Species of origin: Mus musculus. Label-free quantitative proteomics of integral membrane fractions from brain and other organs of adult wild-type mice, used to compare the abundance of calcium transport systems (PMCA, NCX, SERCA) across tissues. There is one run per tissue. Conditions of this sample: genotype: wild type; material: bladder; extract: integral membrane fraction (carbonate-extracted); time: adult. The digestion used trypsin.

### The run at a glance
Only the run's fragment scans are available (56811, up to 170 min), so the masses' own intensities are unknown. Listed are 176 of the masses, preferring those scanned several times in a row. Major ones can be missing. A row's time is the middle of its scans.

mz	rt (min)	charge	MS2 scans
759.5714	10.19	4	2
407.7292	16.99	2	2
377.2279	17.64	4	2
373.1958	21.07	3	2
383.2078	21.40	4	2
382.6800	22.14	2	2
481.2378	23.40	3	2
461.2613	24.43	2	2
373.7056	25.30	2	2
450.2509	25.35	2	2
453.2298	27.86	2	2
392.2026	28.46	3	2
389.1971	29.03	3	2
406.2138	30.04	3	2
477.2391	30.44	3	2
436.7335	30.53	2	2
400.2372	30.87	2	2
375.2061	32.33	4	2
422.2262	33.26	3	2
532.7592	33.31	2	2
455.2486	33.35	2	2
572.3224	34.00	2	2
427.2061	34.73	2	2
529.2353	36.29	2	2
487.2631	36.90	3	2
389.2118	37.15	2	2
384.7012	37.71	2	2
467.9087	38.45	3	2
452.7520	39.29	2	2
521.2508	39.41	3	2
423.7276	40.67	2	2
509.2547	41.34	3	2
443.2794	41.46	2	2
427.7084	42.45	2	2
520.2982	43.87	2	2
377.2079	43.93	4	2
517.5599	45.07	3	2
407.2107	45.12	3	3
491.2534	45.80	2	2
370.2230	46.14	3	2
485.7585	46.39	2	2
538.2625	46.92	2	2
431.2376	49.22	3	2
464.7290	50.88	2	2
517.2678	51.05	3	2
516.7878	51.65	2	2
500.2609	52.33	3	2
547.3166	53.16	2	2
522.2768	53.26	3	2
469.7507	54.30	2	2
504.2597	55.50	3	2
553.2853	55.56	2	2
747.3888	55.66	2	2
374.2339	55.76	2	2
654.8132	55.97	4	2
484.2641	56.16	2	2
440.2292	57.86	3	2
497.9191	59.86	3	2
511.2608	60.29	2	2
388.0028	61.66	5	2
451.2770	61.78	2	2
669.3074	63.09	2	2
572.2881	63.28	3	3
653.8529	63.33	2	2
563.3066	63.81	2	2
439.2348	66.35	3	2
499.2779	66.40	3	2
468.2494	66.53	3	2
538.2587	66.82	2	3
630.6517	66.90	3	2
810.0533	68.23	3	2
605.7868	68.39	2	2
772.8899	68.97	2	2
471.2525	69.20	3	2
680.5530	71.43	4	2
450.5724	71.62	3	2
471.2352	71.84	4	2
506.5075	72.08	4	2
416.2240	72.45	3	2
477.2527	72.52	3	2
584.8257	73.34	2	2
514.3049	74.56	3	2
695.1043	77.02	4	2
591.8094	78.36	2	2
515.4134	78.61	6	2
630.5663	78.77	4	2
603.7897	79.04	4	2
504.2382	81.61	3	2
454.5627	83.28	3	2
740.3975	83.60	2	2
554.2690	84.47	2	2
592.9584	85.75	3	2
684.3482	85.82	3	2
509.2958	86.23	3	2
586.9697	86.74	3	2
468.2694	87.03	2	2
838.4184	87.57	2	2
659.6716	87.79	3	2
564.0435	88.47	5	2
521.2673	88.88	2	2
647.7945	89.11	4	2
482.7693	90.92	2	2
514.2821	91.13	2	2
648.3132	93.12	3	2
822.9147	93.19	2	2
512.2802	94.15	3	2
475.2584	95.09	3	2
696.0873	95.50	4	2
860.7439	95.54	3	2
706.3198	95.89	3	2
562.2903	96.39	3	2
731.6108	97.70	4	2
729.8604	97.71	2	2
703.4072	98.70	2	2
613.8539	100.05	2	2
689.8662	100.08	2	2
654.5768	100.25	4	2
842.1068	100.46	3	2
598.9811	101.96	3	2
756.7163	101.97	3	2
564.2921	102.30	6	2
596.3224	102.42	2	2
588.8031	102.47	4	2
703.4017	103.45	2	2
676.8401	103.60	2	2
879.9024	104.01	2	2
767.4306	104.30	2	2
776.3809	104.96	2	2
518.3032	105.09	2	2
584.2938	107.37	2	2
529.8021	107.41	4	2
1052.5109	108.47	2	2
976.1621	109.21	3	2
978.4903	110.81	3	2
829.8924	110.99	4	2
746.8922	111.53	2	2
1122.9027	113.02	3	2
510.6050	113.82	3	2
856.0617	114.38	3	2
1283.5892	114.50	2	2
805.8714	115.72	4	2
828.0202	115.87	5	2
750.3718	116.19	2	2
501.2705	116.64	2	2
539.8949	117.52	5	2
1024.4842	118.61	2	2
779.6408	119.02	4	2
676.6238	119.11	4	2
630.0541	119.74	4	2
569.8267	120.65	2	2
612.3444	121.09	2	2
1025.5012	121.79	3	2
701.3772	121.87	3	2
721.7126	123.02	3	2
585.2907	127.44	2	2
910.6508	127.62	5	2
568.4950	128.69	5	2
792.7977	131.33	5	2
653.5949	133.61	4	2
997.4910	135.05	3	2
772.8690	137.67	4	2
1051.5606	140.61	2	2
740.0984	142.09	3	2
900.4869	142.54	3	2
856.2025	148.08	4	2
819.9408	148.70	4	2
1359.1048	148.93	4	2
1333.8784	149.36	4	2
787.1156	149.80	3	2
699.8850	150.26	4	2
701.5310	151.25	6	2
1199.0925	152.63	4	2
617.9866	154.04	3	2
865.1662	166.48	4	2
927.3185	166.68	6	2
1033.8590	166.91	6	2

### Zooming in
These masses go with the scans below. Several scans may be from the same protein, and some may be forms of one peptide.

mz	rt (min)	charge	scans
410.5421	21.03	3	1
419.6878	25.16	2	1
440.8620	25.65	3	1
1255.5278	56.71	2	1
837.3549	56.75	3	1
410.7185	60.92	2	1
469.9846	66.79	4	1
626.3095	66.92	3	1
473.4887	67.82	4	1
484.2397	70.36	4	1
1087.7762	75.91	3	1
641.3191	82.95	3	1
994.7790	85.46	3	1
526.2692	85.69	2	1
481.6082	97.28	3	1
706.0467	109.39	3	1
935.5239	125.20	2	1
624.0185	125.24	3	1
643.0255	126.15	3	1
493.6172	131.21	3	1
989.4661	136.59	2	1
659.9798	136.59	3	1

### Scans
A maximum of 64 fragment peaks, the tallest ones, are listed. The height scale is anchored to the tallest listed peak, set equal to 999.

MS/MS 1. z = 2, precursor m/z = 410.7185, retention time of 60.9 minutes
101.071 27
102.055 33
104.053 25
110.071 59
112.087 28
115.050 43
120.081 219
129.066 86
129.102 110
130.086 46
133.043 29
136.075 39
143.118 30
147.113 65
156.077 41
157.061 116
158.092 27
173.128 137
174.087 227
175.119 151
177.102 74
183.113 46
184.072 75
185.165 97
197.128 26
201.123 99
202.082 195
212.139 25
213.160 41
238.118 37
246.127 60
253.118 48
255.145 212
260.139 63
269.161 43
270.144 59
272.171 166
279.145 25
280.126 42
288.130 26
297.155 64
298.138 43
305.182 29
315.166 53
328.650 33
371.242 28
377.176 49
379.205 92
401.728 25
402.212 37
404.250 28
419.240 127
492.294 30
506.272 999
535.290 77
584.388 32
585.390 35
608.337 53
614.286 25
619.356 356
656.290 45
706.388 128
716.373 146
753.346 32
Marked peaks:
  112.087 immonium R-17
  120.081 immonium F
  158.092 y(1)-17
  173.128 internal SI-28
  174.087 a(2)
  175.119 y(1)
  183.113 internal SI-18
  184.072 b(2)-18
  201.123 internal SI
  202.082 b(2)
  255.145 y(2)-17
  272.171 y(2)
  297.155 b(3)-18
  298.138 b(3)-17
  315.166 b(3)
  419.240 y(3)
  506.272 y(4)
  619.356 y(5)
  706.388 y(6)
Sequences that fit:
* NSISFPR (prob. 0.99)

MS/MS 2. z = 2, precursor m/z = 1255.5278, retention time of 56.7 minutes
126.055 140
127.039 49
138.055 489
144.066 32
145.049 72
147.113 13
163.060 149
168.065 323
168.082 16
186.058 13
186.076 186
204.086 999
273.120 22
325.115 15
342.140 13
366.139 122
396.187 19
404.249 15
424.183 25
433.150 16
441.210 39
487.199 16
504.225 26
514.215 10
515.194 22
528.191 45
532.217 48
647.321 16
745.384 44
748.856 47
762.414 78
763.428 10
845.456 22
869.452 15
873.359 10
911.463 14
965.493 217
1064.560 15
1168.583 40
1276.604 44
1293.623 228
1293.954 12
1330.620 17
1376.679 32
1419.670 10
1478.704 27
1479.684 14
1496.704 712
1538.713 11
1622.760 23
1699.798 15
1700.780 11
Marked peaks:
  138.055 oxonium HexNAc fragment
  144.066 oxonium HexNAc fragment
  147.113 y(1)
  168.065 oxonium HexNAc-2H2O
  186.076 oxonium HexNAc-H2O
  204.086 oxonium HexNAc
  273.120 b(3)
  366.139 oxonium HexHexNAc
  404.249 y(4)
  433.150 b(4)
  504.225 a(5)
  515.194 b(5)-17
  528.191 oxonium Hex2HexNAc
  532.217 b(5)
  647.321 Y0^2
  745.384 y(7)-17
  748.856 Y1^2
  762.414 y(7)
  873.359 b(8)-17
  1293.623 Y0
  1496.704 Y1
  1699.798 Y2
Sequences that fit:
* TGNC[+57.0215]VPFN[+1216.4229]GTVK (prob. 0.90)

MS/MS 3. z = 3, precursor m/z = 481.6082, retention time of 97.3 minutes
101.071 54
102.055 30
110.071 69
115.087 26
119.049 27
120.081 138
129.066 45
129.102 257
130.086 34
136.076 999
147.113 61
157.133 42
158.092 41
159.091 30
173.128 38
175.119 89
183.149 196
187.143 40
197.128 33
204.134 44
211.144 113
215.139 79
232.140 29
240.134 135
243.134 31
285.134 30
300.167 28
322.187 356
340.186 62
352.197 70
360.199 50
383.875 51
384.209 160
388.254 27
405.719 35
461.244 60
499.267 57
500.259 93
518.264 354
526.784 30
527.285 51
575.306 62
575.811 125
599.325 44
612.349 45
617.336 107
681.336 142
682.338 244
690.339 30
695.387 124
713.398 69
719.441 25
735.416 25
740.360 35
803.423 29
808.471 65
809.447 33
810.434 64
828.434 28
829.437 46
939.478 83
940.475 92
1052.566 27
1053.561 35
Marked peaks:
  101.071 immonium Q
  110.071 immonium H
  120.081 immonium F
  158.092 y(1)-17
  175.119 y(1)
  187.143 a(2)
  197.128 b(2)-18
  215.139 b(2)
  232.140 y(2)
  300.167 y(6)-18^2
  352.197 b(3)
  360.199 y(3)
  461.244 y(4)
  499.267 b(4)
  500.259 y(5)-18
  518.264 y(5)
  599.325 y(6)-18
  612.349 b(5)
  617.336 y(6)
  695.387 b(6)-18
  713.398 b(6)
  808.471 b(7)-18
Sequences that fit:
* TLHFITLVGTQGR (prob. 0.99)

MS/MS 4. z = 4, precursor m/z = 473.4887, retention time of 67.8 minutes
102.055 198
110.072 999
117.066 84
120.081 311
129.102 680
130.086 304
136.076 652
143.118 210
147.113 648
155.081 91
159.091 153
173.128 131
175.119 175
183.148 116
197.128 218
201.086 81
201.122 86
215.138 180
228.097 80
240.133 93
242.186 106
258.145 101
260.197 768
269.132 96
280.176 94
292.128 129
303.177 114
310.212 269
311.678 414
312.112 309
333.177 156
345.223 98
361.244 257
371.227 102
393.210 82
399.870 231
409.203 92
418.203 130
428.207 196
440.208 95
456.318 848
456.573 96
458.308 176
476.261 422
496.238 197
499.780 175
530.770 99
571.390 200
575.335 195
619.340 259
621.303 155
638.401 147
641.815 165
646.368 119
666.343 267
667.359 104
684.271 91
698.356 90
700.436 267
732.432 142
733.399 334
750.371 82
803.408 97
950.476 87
Marked peaks:
  102.055 immonium E
  110.072 immonium H
  120.081 immonium F
  129.102 y(1)-18
  130.086 y(1)-17
  136.076 immonium Y
  147.113 y(1)
  258.145 y(2)-18
  269.132 b(4)^2
  312.112 b(2)
  333.177 y(3)
  409.203 b(9)^3
  428.207 b(10)^3
  440.208 b(3)
  496.238 y(4)
  530.770 y(9)-18^2
  621.303 y(10)^2
  641.815 b(10)^2
  666.343 y(6)
  698.356 b(11)^2
  803.408 y(7)
  950.476 y(8)
Sequences that fit:
* HC[+71.0371]KPIYQFHGLYGEK (prob. 0.75)

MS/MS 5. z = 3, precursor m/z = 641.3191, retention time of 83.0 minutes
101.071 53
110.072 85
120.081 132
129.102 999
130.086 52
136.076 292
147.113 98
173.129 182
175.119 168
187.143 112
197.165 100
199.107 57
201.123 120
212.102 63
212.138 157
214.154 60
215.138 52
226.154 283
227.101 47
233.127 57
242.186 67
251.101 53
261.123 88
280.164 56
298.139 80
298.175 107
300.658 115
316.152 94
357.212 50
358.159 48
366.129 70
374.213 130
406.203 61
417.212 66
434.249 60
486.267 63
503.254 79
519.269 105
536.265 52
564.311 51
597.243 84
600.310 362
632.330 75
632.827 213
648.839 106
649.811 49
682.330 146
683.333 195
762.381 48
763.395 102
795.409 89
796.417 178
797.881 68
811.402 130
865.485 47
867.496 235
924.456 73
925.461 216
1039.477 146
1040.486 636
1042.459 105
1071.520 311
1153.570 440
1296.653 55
Marked peaks:
  120.081 immonium F
  136.076 immonium Y
  173.129 a(2)
  175.119 y(1)
  201.123 b(2)
  298.139 b(3)-18
  300.658 y(5)^2
  316.152 b(3)
  366.129 internal SDY
  406.203 y(7)^2
  417.212 b(7)-18^2
  486.267 internal PKPY
  503.254 y(4)
  536.265 y(9)^2
  600.310 y(5)
  648.839 y(11)^2
  811.402 y(7)
  1071.520 y(9)
  1296.653 y(11)
Sequences that fit:
* LSDYFPKPYPNPE[+57.0215]AAR (prob. 0.35)

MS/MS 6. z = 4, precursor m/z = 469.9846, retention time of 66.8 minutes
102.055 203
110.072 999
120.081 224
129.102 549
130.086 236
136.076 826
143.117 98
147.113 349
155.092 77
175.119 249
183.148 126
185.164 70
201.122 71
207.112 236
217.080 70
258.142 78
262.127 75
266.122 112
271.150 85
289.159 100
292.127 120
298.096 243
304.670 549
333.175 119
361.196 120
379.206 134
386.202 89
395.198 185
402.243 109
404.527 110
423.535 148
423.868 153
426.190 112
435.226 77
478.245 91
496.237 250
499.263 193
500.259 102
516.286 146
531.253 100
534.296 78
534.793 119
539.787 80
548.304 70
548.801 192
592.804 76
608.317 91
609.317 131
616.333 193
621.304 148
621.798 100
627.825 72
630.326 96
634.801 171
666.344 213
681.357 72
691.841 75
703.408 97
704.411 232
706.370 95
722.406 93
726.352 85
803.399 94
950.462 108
Marked peaks:
  102.055 immonium E
  110.072 immonium H
  120.081 immonium F
  129.102 y(1)-18
  130.086 y(1)-17
  136.076 immonium Y
  147.113 y(1)
  258.142 y(2)-18
  262.127 b(4)^2
  292.127 internal YQ
  298.096 b(2)
  333.175 y(3)
  404.527 b(9)^3
  423.535 b(10)^3
  423.868 b(10)^3 iso1
  426.190 b(3)
  496.237 y(4)
  499.263 internal C[+57.0215]KPI
  531.253 y(9)-17^2
  609.317 y(5)
  621.304 y(10)^2
  634.801 b(10)^2
  666.344 y(6)
  803.399 y(7)
  950.462 y(8)
Sequences that fit:
* HC[+57.0215]KPIYQFHGLYGEK (prob. 0.99)

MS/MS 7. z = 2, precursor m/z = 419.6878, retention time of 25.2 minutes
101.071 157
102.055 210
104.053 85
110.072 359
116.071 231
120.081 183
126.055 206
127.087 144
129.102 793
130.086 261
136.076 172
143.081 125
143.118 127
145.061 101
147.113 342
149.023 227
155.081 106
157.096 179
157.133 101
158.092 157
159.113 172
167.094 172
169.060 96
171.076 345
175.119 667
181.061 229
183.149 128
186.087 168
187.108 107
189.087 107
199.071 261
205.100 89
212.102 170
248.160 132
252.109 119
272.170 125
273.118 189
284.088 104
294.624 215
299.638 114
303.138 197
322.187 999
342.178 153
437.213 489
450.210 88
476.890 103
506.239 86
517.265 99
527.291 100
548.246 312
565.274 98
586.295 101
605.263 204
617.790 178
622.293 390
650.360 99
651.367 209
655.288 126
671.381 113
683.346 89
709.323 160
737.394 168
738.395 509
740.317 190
Marked peaks:
  101.071 immonium Q
  102.055 a(1)
  120.081 immonium F
  158.092 y(1)-17
  175.119 y(1)
  189.087 a(2)
  199.071 b(2)-18
  273.118 internal SGQ
  303.138 y(5)-17^2
  322.187 y(2)
  437.213 y(3)
  548.246 y(4)-17
  565.274 y(4)
  605.263 y(5)-17
  622.293 y(5)
  709.323 y(6)
Sequences that fit:
* ESGQDFR (prob. 0.99)

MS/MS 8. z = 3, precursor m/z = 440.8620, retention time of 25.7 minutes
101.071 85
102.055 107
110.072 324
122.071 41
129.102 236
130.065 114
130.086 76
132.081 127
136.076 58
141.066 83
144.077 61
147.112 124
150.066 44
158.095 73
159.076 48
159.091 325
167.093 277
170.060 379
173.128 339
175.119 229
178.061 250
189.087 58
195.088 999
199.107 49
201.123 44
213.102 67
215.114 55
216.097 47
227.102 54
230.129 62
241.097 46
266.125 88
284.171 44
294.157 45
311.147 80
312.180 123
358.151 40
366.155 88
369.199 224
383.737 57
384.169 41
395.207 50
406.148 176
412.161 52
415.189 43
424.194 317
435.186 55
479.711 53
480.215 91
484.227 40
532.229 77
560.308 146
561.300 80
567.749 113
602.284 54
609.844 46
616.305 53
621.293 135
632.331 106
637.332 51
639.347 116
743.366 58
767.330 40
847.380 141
Marked peaks:
  102.055 immonium E
  110.072 immonium H
  158.095 y(1)-17
  159.091 immonium W
  175.119 y(1)
  230.129 a(2)
  311.147 y(4)^2
  369.199 y(2)
  415.189 y(6)-18^2
  424.194 y(6)^2
  435.186 precursor-17^3
  479.711 y(7)-18^2
  484.227 y(3)
  532.229 y(8)^2
  567.749 y(9)^2
  847.380 y(6)
Sequences that fit:
* WASEPEHDH[+57.0215]R (prob. 0.60)
* WASEPEHD[+57.0215]HR (prob. 0.15)
The doubt is over which residue is modified.

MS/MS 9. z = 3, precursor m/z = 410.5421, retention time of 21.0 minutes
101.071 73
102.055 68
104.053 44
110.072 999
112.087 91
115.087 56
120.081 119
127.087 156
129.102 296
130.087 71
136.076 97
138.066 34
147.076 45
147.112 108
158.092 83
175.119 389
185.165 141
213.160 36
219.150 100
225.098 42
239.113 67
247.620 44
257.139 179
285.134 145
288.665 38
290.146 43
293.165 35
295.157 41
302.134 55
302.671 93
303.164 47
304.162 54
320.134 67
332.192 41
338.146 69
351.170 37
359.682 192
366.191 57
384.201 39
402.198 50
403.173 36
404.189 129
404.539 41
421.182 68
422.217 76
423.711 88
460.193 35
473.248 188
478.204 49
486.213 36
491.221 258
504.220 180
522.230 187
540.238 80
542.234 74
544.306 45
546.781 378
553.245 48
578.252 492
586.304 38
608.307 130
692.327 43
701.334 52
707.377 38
Marked peaks:
  101.071 immonium Q
  110.072 immonium H
  112.087 immonium R-17
  120.081 immonium F
  158.092 y(1)-17
  175.119 y(1)
  257.139 a(2)
  285.134 b(2)
  293.165 y(5)-18^2
  351.170 y(6)-17^2
  359.682 y(6)^2
  366.191 b(3)-18
  384.201 b(3)
  404.539 precursor-18^3
  423.711 y(7)^2
  473.248 y(8)^2
  546.781 y(9)^2
  586.304 y(5)-17
  701.334 y(6)-17
Sequences that fit:
* HFVQN[+0.9840]GTNRR (prob. 0.90)

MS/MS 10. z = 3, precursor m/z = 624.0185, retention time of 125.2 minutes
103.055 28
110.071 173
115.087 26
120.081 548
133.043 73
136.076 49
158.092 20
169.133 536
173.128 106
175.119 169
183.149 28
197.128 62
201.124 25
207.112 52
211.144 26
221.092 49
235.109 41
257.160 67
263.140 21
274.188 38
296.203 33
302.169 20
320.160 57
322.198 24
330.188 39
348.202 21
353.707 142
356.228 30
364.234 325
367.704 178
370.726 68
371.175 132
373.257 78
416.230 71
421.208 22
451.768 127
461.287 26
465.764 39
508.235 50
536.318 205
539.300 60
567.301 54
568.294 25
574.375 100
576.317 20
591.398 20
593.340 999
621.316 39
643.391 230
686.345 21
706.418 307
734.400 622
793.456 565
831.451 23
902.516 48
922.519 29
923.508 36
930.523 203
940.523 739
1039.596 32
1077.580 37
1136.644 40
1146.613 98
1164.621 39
Marked peaks:
  110.071 immonium H
  120.081 immonium F
  133.043 immonium C(cam)
  136.076 immonium Y
  158.092 y(1)-17
  169.133 internal PV-28
  173.128 internal SL-28
  175.119 y(1)
  183.149 internal PL-28
  197.128 internal PV
  201.124 internal SL
  207.112 internal FS-28
  211.144 internal PL
  221.092 internal GY
  235.109 internal FS
  257.160 y(2)-17
  263.140 internal YV
  274.188 y(2)
  320.160 internal GYV
  348.202 internal LHP
  356.228 y(3)-17
  364.234 b(3)
  367.704 b(6)^2
  371.175 internal PLC[+57.0215]
  373.257 y(3)
  416.230 b(7)^2
  421.208 internal SLGY
  461.287 b(4)
  465.764 b(8)^2
  508.235 internal HPLC[+57.0215]
  536.318 y(4)
  539.300 b(9)^2
  574.375 b(5)
  576.317 y(5)-17
  593.340 y(5)
  706.418 y(6)
  734.400 b(6)
  793.456 y(7)
  831.451 b(7)
  922.519 y(8)-18
  930.523 b(8)
  940.523 y(8)
  1039.596 y(9)
  1077.580 b(9)
  1136.644 y(10)
  1146.613 b(10)-18
  1164.621 b(10)
Sequences that fit:
* ILHPLC[+57.0215]PVFSLGYVVR (prob. 0.99)

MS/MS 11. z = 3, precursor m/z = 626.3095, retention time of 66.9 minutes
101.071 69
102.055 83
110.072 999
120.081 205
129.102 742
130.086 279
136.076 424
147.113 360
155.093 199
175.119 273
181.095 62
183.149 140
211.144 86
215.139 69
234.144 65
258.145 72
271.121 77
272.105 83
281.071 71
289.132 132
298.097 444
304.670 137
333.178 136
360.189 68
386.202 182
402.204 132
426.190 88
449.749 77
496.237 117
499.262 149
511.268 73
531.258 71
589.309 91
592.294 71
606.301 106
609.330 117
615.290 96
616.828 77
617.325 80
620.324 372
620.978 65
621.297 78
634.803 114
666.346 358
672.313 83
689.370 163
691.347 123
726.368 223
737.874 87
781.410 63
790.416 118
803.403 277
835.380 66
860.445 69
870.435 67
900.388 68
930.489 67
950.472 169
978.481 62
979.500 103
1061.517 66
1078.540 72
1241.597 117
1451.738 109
Same neutral mass as scan 6, at another charge and at about the same time. The peaks in common include scan 6's y(1), y(3), y(4), y(5), y(6), y(7), y(8) and y(10)^2.
Marked peaks:
  101.071 immonium Q
  102.055 immonium E
  110.072 immonium H
  120.081 immonium F
  129.102 y(1)-18
  130.086 y(1)-17
  136.076 immonium Y
  147.113 y(1)
  183.149 internal PI-28
  211.144 internal PI
  258.145 y(2)-18
  289.132 internal C[+57.0215]K
  298.097 b(2)
  333.178 y(3)
  402.204 y(7)^2
  426.190 b(3)
  496.237 y(4)
  531.258 y(9)-17^2
  592.294 y(5)-17
  606.301 b(9)^2
  609.330 y(5)
  621.297 y(10)^2
  634.803 b(10)^2
  666.346 y(6)
  691.347 b(11)^2
  726.368 y(12)^2
  781.410 y(13)-18^2
  790.416 y(13)^2
  803.403 y(7)
  870.435 y(14)^2
  950.472 y(8)
  1061.517 y(9)-17
  1078.540 y(9)
  1241.597 y(10)
  1451.738 y(12)
Sequences that fit:
* HC[+57.0215]KPIYQFHGLYGEK (prob. 0.99)

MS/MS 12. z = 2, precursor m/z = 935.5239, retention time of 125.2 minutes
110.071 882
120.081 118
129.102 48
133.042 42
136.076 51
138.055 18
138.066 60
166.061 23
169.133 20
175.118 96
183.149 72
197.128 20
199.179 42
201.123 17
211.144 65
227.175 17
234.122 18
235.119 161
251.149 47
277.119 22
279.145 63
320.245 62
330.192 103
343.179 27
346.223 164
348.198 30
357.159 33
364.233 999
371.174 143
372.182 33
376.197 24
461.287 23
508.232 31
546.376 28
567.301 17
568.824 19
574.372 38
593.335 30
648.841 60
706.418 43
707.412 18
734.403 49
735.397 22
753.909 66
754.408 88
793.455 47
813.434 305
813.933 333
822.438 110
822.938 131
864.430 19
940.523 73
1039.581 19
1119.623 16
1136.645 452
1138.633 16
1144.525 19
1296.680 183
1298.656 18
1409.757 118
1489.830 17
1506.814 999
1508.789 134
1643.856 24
The same neutral mass as scan 10, in a different charge state and at about the same time. The peaks in common include scan 10's b(6), y(1), y(5), y(6), y(7), y(8), y(9) and y(10).
Marked peaks:
  110.071 immonium H
  120.081 immonium F
  133.042 immonium C(cam)
  136.076 immonium Y
  169.133 internal PV-28
  175.118 y(1)
  183.149 internal PL-28
  197.128 internal PV
  199.179 a(2)
  201.123 internal SL
  211.144 internal PL
  227.175 b(2)
  235.119 internal HP
  251.149 internal LH
  346.223 b(3)-18
  357.159 internal C[+57.0215]PV
  364.233 b(3)
  371.174 internal PLC[+57.0215]
  461.287 b(4)
  508.232 internal HPLC[+57.0215]
  546.376 a(5)
  568.824 y(10)^2
  574.372 b(5)
  593.335 y(5)
  648.841 y(11)^2
  706.418 y(6)
  734.403 b(6)
  753.909 y(13)^2
  754.408 y(13)^2 iso1
  793.455 y(7)
  813.434 b(7)-18
  813.933 y(14)-17^2
  822.438 y(14)^2
  822.938 y(14)^2 iso1
  940.523 y(8)
  1039.581 y(9)
  1119.623 y(10)-17
  1136.645 y(10)
  1296.680 y(11)
  1409.757 y(12)
  1506.814 y(13)
  1643.856 y(14)
Sequences that fit:
* ILHPLC[+57.0215]PVFSLGYVVR (prob. 0.99)

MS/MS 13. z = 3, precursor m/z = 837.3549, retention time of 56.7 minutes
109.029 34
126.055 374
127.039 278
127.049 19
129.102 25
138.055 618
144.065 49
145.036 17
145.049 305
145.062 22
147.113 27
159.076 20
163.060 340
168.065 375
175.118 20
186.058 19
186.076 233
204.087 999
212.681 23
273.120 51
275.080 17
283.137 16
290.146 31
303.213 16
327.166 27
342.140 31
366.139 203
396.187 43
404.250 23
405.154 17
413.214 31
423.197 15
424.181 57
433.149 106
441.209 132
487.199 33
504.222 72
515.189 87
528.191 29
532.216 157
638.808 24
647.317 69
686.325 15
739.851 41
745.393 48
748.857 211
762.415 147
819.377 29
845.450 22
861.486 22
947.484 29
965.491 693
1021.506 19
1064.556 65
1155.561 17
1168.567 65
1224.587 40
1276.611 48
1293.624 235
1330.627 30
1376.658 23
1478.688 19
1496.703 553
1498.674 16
Marked peaks:
  129.102 y(1)-18
  138.055 oxonium HexNAc fragment
  144.065 oxonium HexNAc fragment
  147.113 y(1)
  159.076 b(2)
  168.065 oxonium HexNAc-2H2O
  186.076 oxonium HexNAc-H2O
  204.087 oxonium HexNAc
  273.120 b(3)
  275.080 internal NC[+57.0215]
  366.139 oxonium HexHexNAc
  404.250 y(4)
  405.154 a(4)
  433.149 b(4)
  504.222 a(5)
  515.189 b(5)-17
  528.191 oxonium Hex2HexNAc
  532.216 b(5)
  647.317 Y0^2
  745.393 y(7)-17
  748.857 Y1^2
  762.415 y(7)
  861.486 y(8)
  1021.506 y(9)
  1293.624 Y0
  1496.703 Y1
Sequences that fit:
* TGNC[+57.0215]VPFN[+1216.4229]GTVK (prob. 0.90)

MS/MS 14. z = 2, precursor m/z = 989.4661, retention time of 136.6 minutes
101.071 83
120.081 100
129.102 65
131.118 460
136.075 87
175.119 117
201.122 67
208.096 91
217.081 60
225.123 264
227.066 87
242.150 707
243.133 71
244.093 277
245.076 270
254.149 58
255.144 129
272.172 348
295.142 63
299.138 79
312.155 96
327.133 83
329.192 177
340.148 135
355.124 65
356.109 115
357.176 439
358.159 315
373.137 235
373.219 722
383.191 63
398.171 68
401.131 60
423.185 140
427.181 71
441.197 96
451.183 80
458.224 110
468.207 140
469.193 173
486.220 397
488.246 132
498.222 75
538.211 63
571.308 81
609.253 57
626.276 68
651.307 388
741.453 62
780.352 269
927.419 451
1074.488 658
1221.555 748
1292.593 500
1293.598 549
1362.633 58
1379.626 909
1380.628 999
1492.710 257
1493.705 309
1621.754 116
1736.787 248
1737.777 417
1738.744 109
Marked peaks:
  101.071 immonium Q
  120.081 immonium F
  136.075 immonium Y
  175.119 y(1)
  201.122 internal LS
  217.081 internal DT
  225.123 b(2)-17
  227.066 internal DE-18
  242.150 b(2)
  243.133 internal EL
  244.093 internal QD
  245.076 internal DE
  255.144 y(2)-17
  272.172 y(2)
  295.142 internal FF
  340.148 b(3)-17
  355.124 internal QDE-18
  357.176 b(3)
  358.159 internal DEL
  373.137 internal QDE
  373.219 y(3)
  458.224 a(4)
  468.207 b(4)-18
  469.193 b(4)-17
  486.220 b(4)
  488.246 y(4)
  651.307 y(5)
  780.352 y(6)
  927.419 y(7)
  1074.488 y(8)
  1221.555 y(9)
  1292.593 y(10)
  1293.598 y(10) iso1
  1379.626 y(11)
  1380.628 y(11) iso1
  1492.710 y(12)
  1493.705 y(12) iso1
  1621.754 y(13)
  1736.787 y(14)
  1737.777 y(14) iso1
Sequences that fit:
* LQDELSAFFFEYDTPR (prob. 0.99)

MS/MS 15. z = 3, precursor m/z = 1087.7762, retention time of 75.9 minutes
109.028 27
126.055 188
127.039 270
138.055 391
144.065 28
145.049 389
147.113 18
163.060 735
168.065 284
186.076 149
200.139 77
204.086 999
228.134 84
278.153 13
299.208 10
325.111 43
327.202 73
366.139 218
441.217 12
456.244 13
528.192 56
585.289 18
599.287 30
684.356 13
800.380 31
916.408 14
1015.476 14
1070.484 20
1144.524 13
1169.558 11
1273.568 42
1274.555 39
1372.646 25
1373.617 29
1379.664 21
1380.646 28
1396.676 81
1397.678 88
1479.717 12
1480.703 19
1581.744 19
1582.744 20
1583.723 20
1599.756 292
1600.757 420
Marked peaks:
  138.055 oxonium HexNAc fragment
  144.065 oxonium HexNAc fragment
  147.113 y(1)
  168.065 oxonium HexNAc-2H2O
  186.076 oxonium HexNAc-H2O
  200.139 a(2)
  204.086 oxonium HexNAc
  228.134 b(2)
  278.153 y(2)
  299.208 a(3)
  327.202 b(3)
  366.139 oxonium HexHexNAc
  441.217 y(3)
  456.244 b(4)
  528.192 oxonium Hex2HexNAc
  585.289 b(5)
  599.287 y(5)
  684.356 b(6)
  800.380 Y1^2
  1070.484 y(9)
  1169.558 y(10)
  1396.676 Y0
  1397.678 Y0 iso1
  1599.756 Y1
  1600.757 Y1 iso1
Sequences that fit:
* NLVEEVN[+1864.6342]GTYMK (prob. 0.90)

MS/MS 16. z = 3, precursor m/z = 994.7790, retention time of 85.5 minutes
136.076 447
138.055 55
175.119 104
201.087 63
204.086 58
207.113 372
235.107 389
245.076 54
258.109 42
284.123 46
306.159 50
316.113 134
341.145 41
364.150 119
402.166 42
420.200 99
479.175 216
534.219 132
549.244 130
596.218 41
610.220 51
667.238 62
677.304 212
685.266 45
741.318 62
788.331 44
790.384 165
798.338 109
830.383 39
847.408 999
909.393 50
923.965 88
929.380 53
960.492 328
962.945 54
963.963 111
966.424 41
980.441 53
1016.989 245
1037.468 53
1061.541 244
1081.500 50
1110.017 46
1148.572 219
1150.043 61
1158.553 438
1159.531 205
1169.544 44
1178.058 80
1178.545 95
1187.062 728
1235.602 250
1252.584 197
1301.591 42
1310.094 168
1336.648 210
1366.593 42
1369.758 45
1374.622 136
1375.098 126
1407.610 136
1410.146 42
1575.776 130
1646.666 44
Marked peaks:
  136.076 immonium Y
  175.119 y(1)
  201.087 internal AE
  207.113 a(2)
  235.107 b(2)
  245.076 internal ED
  258.109 internal QE
  284.123 internal PGE
  306.159 y(2)
  316.113 internal AED
  341.145 internal GPGE
  364.150 b(3)
  420.200 y(3)
  479.175 b(4)
  549.244 y(4)
  610.220 b(5)
  667.238 b(6)
  677.304 y(5)
  788.331 b(15)^2
  790.384 y(6)
  830.383 y(7)-17
  847.408 y(7)
  923.965 y(17)^2
  960.492 y(8)
  1016.989 y(19)^2
  1061.541 y(9)
  1081.500 y(20)^2
  1110.017 y(21)^2
  1148.572 y(10)
  1150.043 y(22)-17^2
  1158.553 y(22)^2
  1178.058 y(23)-18^2
  1178.545 y(23)-17^2
  1187.062 y(23)^2
  1235.602 y(11)
  1252.584 y(24)^2
  1301.591 y(25)-17^2
  1310.094 y(25)^2
  1336.648 y(12)
  1374.622 y(26)^2
  1410.146 y(27)^2
  1575.776 y(15)
  1646.666 b(16)
Sequences that fit:
* YAEDMGPGEGERDPAATSSTLGLQENMR (prob. 0.99)

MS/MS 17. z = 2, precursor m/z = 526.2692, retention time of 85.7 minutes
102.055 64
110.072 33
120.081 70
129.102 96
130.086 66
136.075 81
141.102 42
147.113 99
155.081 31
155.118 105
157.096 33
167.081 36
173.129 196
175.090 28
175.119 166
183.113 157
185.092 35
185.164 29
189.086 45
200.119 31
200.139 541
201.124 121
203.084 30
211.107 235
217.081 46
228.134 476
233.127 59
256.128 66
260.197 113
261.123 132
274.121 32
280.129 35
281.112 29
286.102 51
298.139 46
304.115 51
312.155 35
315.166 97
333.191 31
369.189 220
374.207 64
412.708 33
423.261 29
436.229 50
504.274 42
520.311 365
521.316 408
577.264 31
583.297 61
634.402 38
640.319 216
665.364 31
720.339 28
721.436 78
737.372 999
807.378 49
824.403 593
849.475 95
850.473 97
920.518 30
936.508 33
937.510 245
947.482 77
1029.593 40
Marked peaks:
  120.081 immonium F
  155.081 internal PG
  157.096 internal SP-28
  167.081 internal SP-18
  175.119 y(1)
  185.092 internal SP
  200.139 a(2)
  211.107 b(2)-17
  228.134 b(2)
  298.139 b(3)-17
  315.166 b(3)
  369.189 y(6)^2
  412.708 y(7)^2
  436.229 y(3)
  583.297 y(4)
  640.319 y(5)
  720.339 y(6)-17
  737.372 y(6)
  807.378 y(7)-17
  824.403 y(7)
Sequences that fit:
* NLSPGFNFR (prob. 0.99)
Another precursor seems to contribute: ISESIPYLK [z=2] - y(1) 147.113, b(2) 201.124, y(2) 260.197, y(3) 423.261, y(4) 520.311, y(7) 849.475, y(8) 936.508

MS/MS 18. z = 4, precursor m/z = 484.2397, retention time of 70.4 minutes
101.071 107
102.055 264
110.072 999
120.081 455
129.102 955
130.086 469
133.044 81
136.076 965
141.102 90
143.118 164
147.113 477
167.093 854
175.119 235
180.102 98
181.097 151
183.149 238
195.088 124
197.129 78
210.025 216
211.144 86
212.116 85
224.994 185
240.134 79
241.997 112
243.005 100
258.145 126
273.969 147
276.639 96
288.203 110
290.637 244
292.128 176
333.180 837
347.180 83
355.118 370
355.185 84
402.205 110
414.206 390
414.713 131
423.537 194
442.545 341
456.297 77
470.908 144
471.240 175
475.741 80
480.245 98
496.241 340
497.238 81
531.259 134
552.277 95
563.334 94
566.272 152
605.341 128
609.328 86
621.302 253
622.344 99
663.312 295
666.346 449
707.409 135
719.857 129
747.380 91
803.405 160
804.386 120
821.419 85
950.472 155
Relative to scan 6, this peptide measures about 57.02 Da heavier. The peaks in common include that scan's y(1), y(3), y(4), y(5), y(6), y(7), y(8) and y(10)^2. Moved by the same mass, divided by the ion's charge: scan 6's b(2) to 355.118, b(4)^2 to 290.637, b(9)^3 to 423.537, b(10)^2 to 663.312, b(10)^3 to 442.545.
Marked peaks:
  101.071 immonium Q
  102.055 immonium E
  110.072 immonium H
  120.081 immonium F
  129.102 y(1)-18
  130.086 y(1)-17
  133.044 immonium C(cam)
  136.076 immonium Y
  147.113 y(1)
  167.093 y(3)^2
  183.149 internal PI-28
  195.088 internal HG
  211.144 internal PI
  258.145 y(2)-18
  290.637 b(4)^2
  292.128 internal YQ
  333.180 y(3)
  347.180 b(5)^2
  355.118 b(2)
  402.205 y(7)^2
  423.537 b(9)^3
  442.545 b(10)^3
  475.741 y(8)^2
  480.245 b(11)^3
  496.241 y(4)
  531.259 y(9)-17^2
  566.272 b(8)^2
  609.328 y(5)
  621.302 y(10)^2
  663.312 b(10)^2
  666.346 y(6)
  719.857 b(11)^2
  803.405 y(7)
  950.472 y(8)
Sequences that fit:
* H[+57.0215]C[+57.0215]KPIYQFHGLYGEK (prob. 0.65)
* [+57.0215]-HC[+57.0215]KPIYQFHGLYGEK (prob. 0.25)
The doubt is over which residue is modified.

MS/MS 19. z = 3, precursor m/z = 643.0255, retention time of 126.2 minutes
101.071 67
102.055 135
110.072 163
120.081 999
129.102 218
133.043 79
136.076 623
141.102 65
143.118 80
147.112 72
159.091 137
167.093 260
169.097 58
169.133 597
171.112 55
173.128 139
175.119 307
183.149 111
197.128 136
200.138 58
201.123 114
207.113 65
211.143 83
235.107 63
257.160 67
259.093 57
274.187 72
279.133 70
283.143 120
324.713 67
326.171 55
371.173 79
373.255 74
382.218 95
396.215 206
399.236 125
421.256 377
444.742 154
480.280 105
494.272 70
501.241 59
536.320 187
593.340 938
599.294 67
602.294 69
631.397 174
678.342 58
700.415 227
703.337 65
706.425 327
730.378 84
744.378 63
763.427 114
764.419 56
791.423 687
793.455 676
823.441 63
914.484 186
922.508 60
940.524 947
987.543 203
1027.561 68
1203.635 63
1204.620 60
Marked peaks:
  110.072 immonium H
  120.081 immonium F
  133.043 immonium C(cam)
  136.076 immonium Y
  143.118 internal LG-28
  169.133 internal PV-28
  171.112 internal LG
  173.128 internal SL-28
  175.119 y(1)
  183.149 internal PL-28
  197.128 internal PV
  201.123 internal SL
  207.113 internal FS-28
  211.143 internal PL
  235.107 internal FS
  257.160 y(2)-17
  274.187 y(2)
  371.173 internal PLC[+57.0215]
  373.255 y(3)
  396.215 b(6)^2
  421.256 b(3)
  444.742 b(7)^2
  494.272 b(8)^2
  536.320 y(4)
  593.340 y(5)
  631.397 b(5)
  706.425 y(6)
  763.427 a(6)
  791.423 b(6)
  793.455 y(7)
  922.508 y(8)-18
  940.524 y(8)
  987.543 b(8)
  1203.635 b(10)-18
Sequences that fit:
* ILH[+57.0215]PLC[+57.0215]PVFSLGYVVR (prob. 0.45)
* [+57.0215]-ILHPLC[+57.0215]PVFSLGYVVR (prob. 0.40)
The doubt is over which residue is modified.

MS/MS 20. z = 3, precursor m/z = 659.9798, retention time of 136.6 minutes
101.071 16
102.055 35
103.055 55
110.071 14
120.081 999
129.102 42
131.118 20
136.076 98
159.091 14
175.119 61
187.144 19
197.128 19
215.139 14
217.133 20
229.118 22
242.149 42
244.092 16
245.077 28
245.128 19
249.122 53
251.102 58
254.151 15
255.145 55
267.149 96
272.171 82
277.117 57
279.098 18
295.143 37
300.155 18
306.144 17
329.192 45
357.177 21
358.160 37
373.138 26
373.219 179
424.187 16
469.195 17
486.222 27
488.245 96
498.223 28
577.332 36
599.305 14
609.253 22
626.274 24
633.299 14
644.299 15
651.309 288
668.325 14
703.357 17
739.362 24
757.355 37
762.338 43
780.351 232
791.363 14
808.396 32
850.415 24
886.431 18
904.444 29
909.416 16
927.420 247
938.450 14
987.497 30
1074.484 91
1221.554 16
Same neutral mass as scan 14, at another charge and at about the same time. Recurring here: scan 14's y(2), y(3), y(4), y(5), y(6), y(7), y(8) and y(9).
Marked peaks:
  101.071 immonium Q
  102.055 immonium E
  120.081 immonium F
  136.076 immonium Y
  175.119 y(1)
  242.149 b(2)
  244.092 internal QD
  245.077 internal DE
  249.122 internal FE-28
  251.102 internal YD-28
  255.145 y(2)-17
  267.149 internal FF-28
  272.171 y(2)
  277.117 internal FE
  279.098 internal YD
  295.143 internal FF
  306.144 internal SAF
  357.177 b(3)
  358.160 internal DEL
  373.138 internal QDE
  373.219 y(3)
  424.187 internal FFE
  469.195 b(4)-17
  486.222 b(4)
  488.245 y(4)
  599.305 b(5)
  633.299 y(5)-18
  651.309 y(5)
  668.325 b(6)-18
  739.362 b(7)-18
  762.338 y(6)-18
  780.351 y(6)
  886.431 b(8)-18
  904.444 b(8)
  909.416 y(7)-18
  927.420 y(7)
  1074.484 y(8)
  1221.554 y(9)
Sequences that fit:
* LQDELSAFFFEYDTPR (prob. 0.99)

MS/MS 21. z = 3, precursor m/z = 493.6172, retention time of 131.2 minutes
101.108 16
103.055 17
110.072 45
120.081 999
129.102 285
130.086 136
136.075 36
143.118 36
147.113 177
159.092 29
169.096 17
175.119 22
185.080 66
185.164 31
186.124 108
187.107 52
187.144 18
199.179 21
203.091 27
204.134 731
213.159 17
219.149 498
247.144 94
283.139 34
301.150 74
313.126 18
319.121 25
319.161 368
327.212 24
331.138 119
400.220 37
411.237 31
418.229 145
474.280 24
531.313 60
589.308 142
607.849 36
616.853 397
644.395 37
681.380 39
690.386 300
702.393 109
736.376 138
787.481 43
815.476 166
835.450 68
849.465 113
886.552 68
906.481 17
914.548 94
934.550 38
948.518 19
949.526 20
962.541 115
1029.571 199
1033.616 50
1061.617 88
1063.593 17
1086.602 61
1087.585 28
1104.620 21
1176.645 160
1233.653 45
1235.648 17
Marked peaks:
  101.108 immonium K
  120.081 immonium F
  129.102 y(1)-18
  130.086 y(1)-17
  147.113 y(1)
  185.164 internal LV-28
  186.124 y(2)-18
  187.107 y(2)-17
  204.134 y(2)
  213.159 internal LV
  219.149 a(2)
  247.144 b(2)
  301.150 y(3)-18
  319.161 y(3)
  327.212 internal GIR
  400.220 y(4)-18
  418.229 y(4)
  474.280 internal FGIR
  531.313 y(5)
  607.849 y(11)-18^2
  616.853 y(11)^2
  644.395 y(6)
  681.380 y(12)-18^2
  690.386 y(12)^2
  835.450 b(7)
  1033.616 a(9)
  1061.617 b(9)
Sequences that fit:
* VFGIRFDILVDGK (prob. 0.99)

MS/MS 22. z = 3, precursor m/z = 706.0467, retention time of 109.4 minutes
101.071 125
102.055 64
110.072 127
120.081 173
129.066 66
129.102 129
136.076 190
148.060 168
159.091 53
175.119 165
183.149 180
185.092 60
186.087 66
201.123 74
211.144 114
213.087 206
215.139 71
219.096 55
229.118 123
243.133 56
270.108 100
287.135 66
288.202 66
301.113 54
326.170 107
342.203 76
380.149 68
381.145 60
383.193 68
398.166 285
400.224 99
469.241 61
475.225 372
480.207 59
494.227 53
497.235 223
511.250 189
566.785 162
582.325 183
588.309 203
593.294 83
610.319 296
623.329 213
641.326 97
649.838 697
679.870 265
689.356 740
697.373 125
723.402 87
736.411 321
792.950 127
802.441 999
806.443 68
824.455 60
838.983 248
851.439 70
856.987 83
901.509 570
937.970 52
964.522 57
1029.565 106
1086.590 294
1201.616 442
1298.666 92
Marked peaks:
  101.071 immonium Q
  102.055 immonium E
  110.072 immonium H
  120.081 immonium F
  148.060 y(1)
  219.096 y(2)
  566.785 b(9)^2
  623.329 b(10)^2
  679.870 b(11)^2
  736.411 b(12)^2
  792.950 b(13)^2
  856.987 b(14)^2
Sequences that fit:
* HRPSFQEIHLLLLQQGAE (prob. 0.90)

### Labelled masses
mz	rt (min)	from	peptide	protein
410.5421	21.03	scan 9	HFVQN[+0.9840]GTNRR	P2rx1
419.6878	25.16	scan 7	ESGQDFR	P2rx1
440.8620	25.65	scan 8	WASEPEHDH[+57.0215]R (uncertain)	Cyc1, if the peptide is right
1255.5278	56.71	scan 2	TGNC[+57.0215]VPFN[+1216.4229]GTVK	P2rx1
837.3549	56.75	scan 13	TGNC[+57.0215]VPFN[+1216.4229]GTVK	P2rx1
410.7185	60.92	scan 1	NSISFPR	P2rx1
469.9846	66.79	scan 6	HC[+57.0215]KPIYQFHGLYGEK	P2rx1
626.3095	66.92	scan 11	HC[+57.0215]KPIYQFHGLYGEK	P2rx1
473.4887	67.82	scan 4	HC[+71.0371]KPIYQFHGLYGEK (uncertain)	P2rx1, if the peptide is right
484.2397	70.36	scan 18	H[+57.0215]C[+57.0215]KPIYQFHGLYGEK (site uncertain)	P2rx1
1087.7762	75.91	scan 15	NLVEEVN[+1864.6342]GTYMK	P2rx1
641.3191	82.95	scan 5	LSDYFPKPYPNPE[+57.0215]AAR (only a guess)	Cyc1, if the peptide is right
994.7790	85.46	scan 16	YAEDMGPGEGERDPAATSSTLGLQENMR	P2rx1
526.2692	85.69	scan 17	NLSPGFNFR	P2rx1
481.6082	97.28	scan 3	TLHFITLVGTQGR	Ddr2
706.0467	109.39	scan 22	HRPSFQEIHLLLLQQGAE	Ddr2
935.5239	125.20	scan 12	ILHPLC[+57.0215]PVFSLGYVVR	P2rx1
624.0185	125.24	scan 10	ILHPLC[+57.0215]PVFSLGYVVR	P2rx1
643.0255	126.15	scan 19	ILH[+57.0215]PLC[+57.0215]PVFSLGYVVR (site uncertain)	P2rx1
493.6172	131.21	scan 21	VFGIRFDILVDGK	P2rx1
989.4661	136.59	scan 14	LQDELSAFFFEYDTPR	P2rx1
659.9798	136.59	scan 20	LQDELSAFFFEYDTPR	P2rx1

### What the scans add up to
- Scans 1, 2, 6, 7, 9, 10, 11, 12, 13, 14, 15, 16, 17, 18, 19, 20 and 21: 11 peptides of P2X purinoceptor 1 (P2rx1, P51576). These scans cover residues 5-20, 146-157, 191-197, 204-215, 222-244, 269-292, 296-305, 310-322 and 370-397 of its 399 residues. Scan 4 may belong here too.
- Scans 3 and 22: 2 peptides of Discoidin domain-containing receptor 2 (Ddr2, Q62371). These scans cover residues 93-105 and 837-854 of its 854 residues.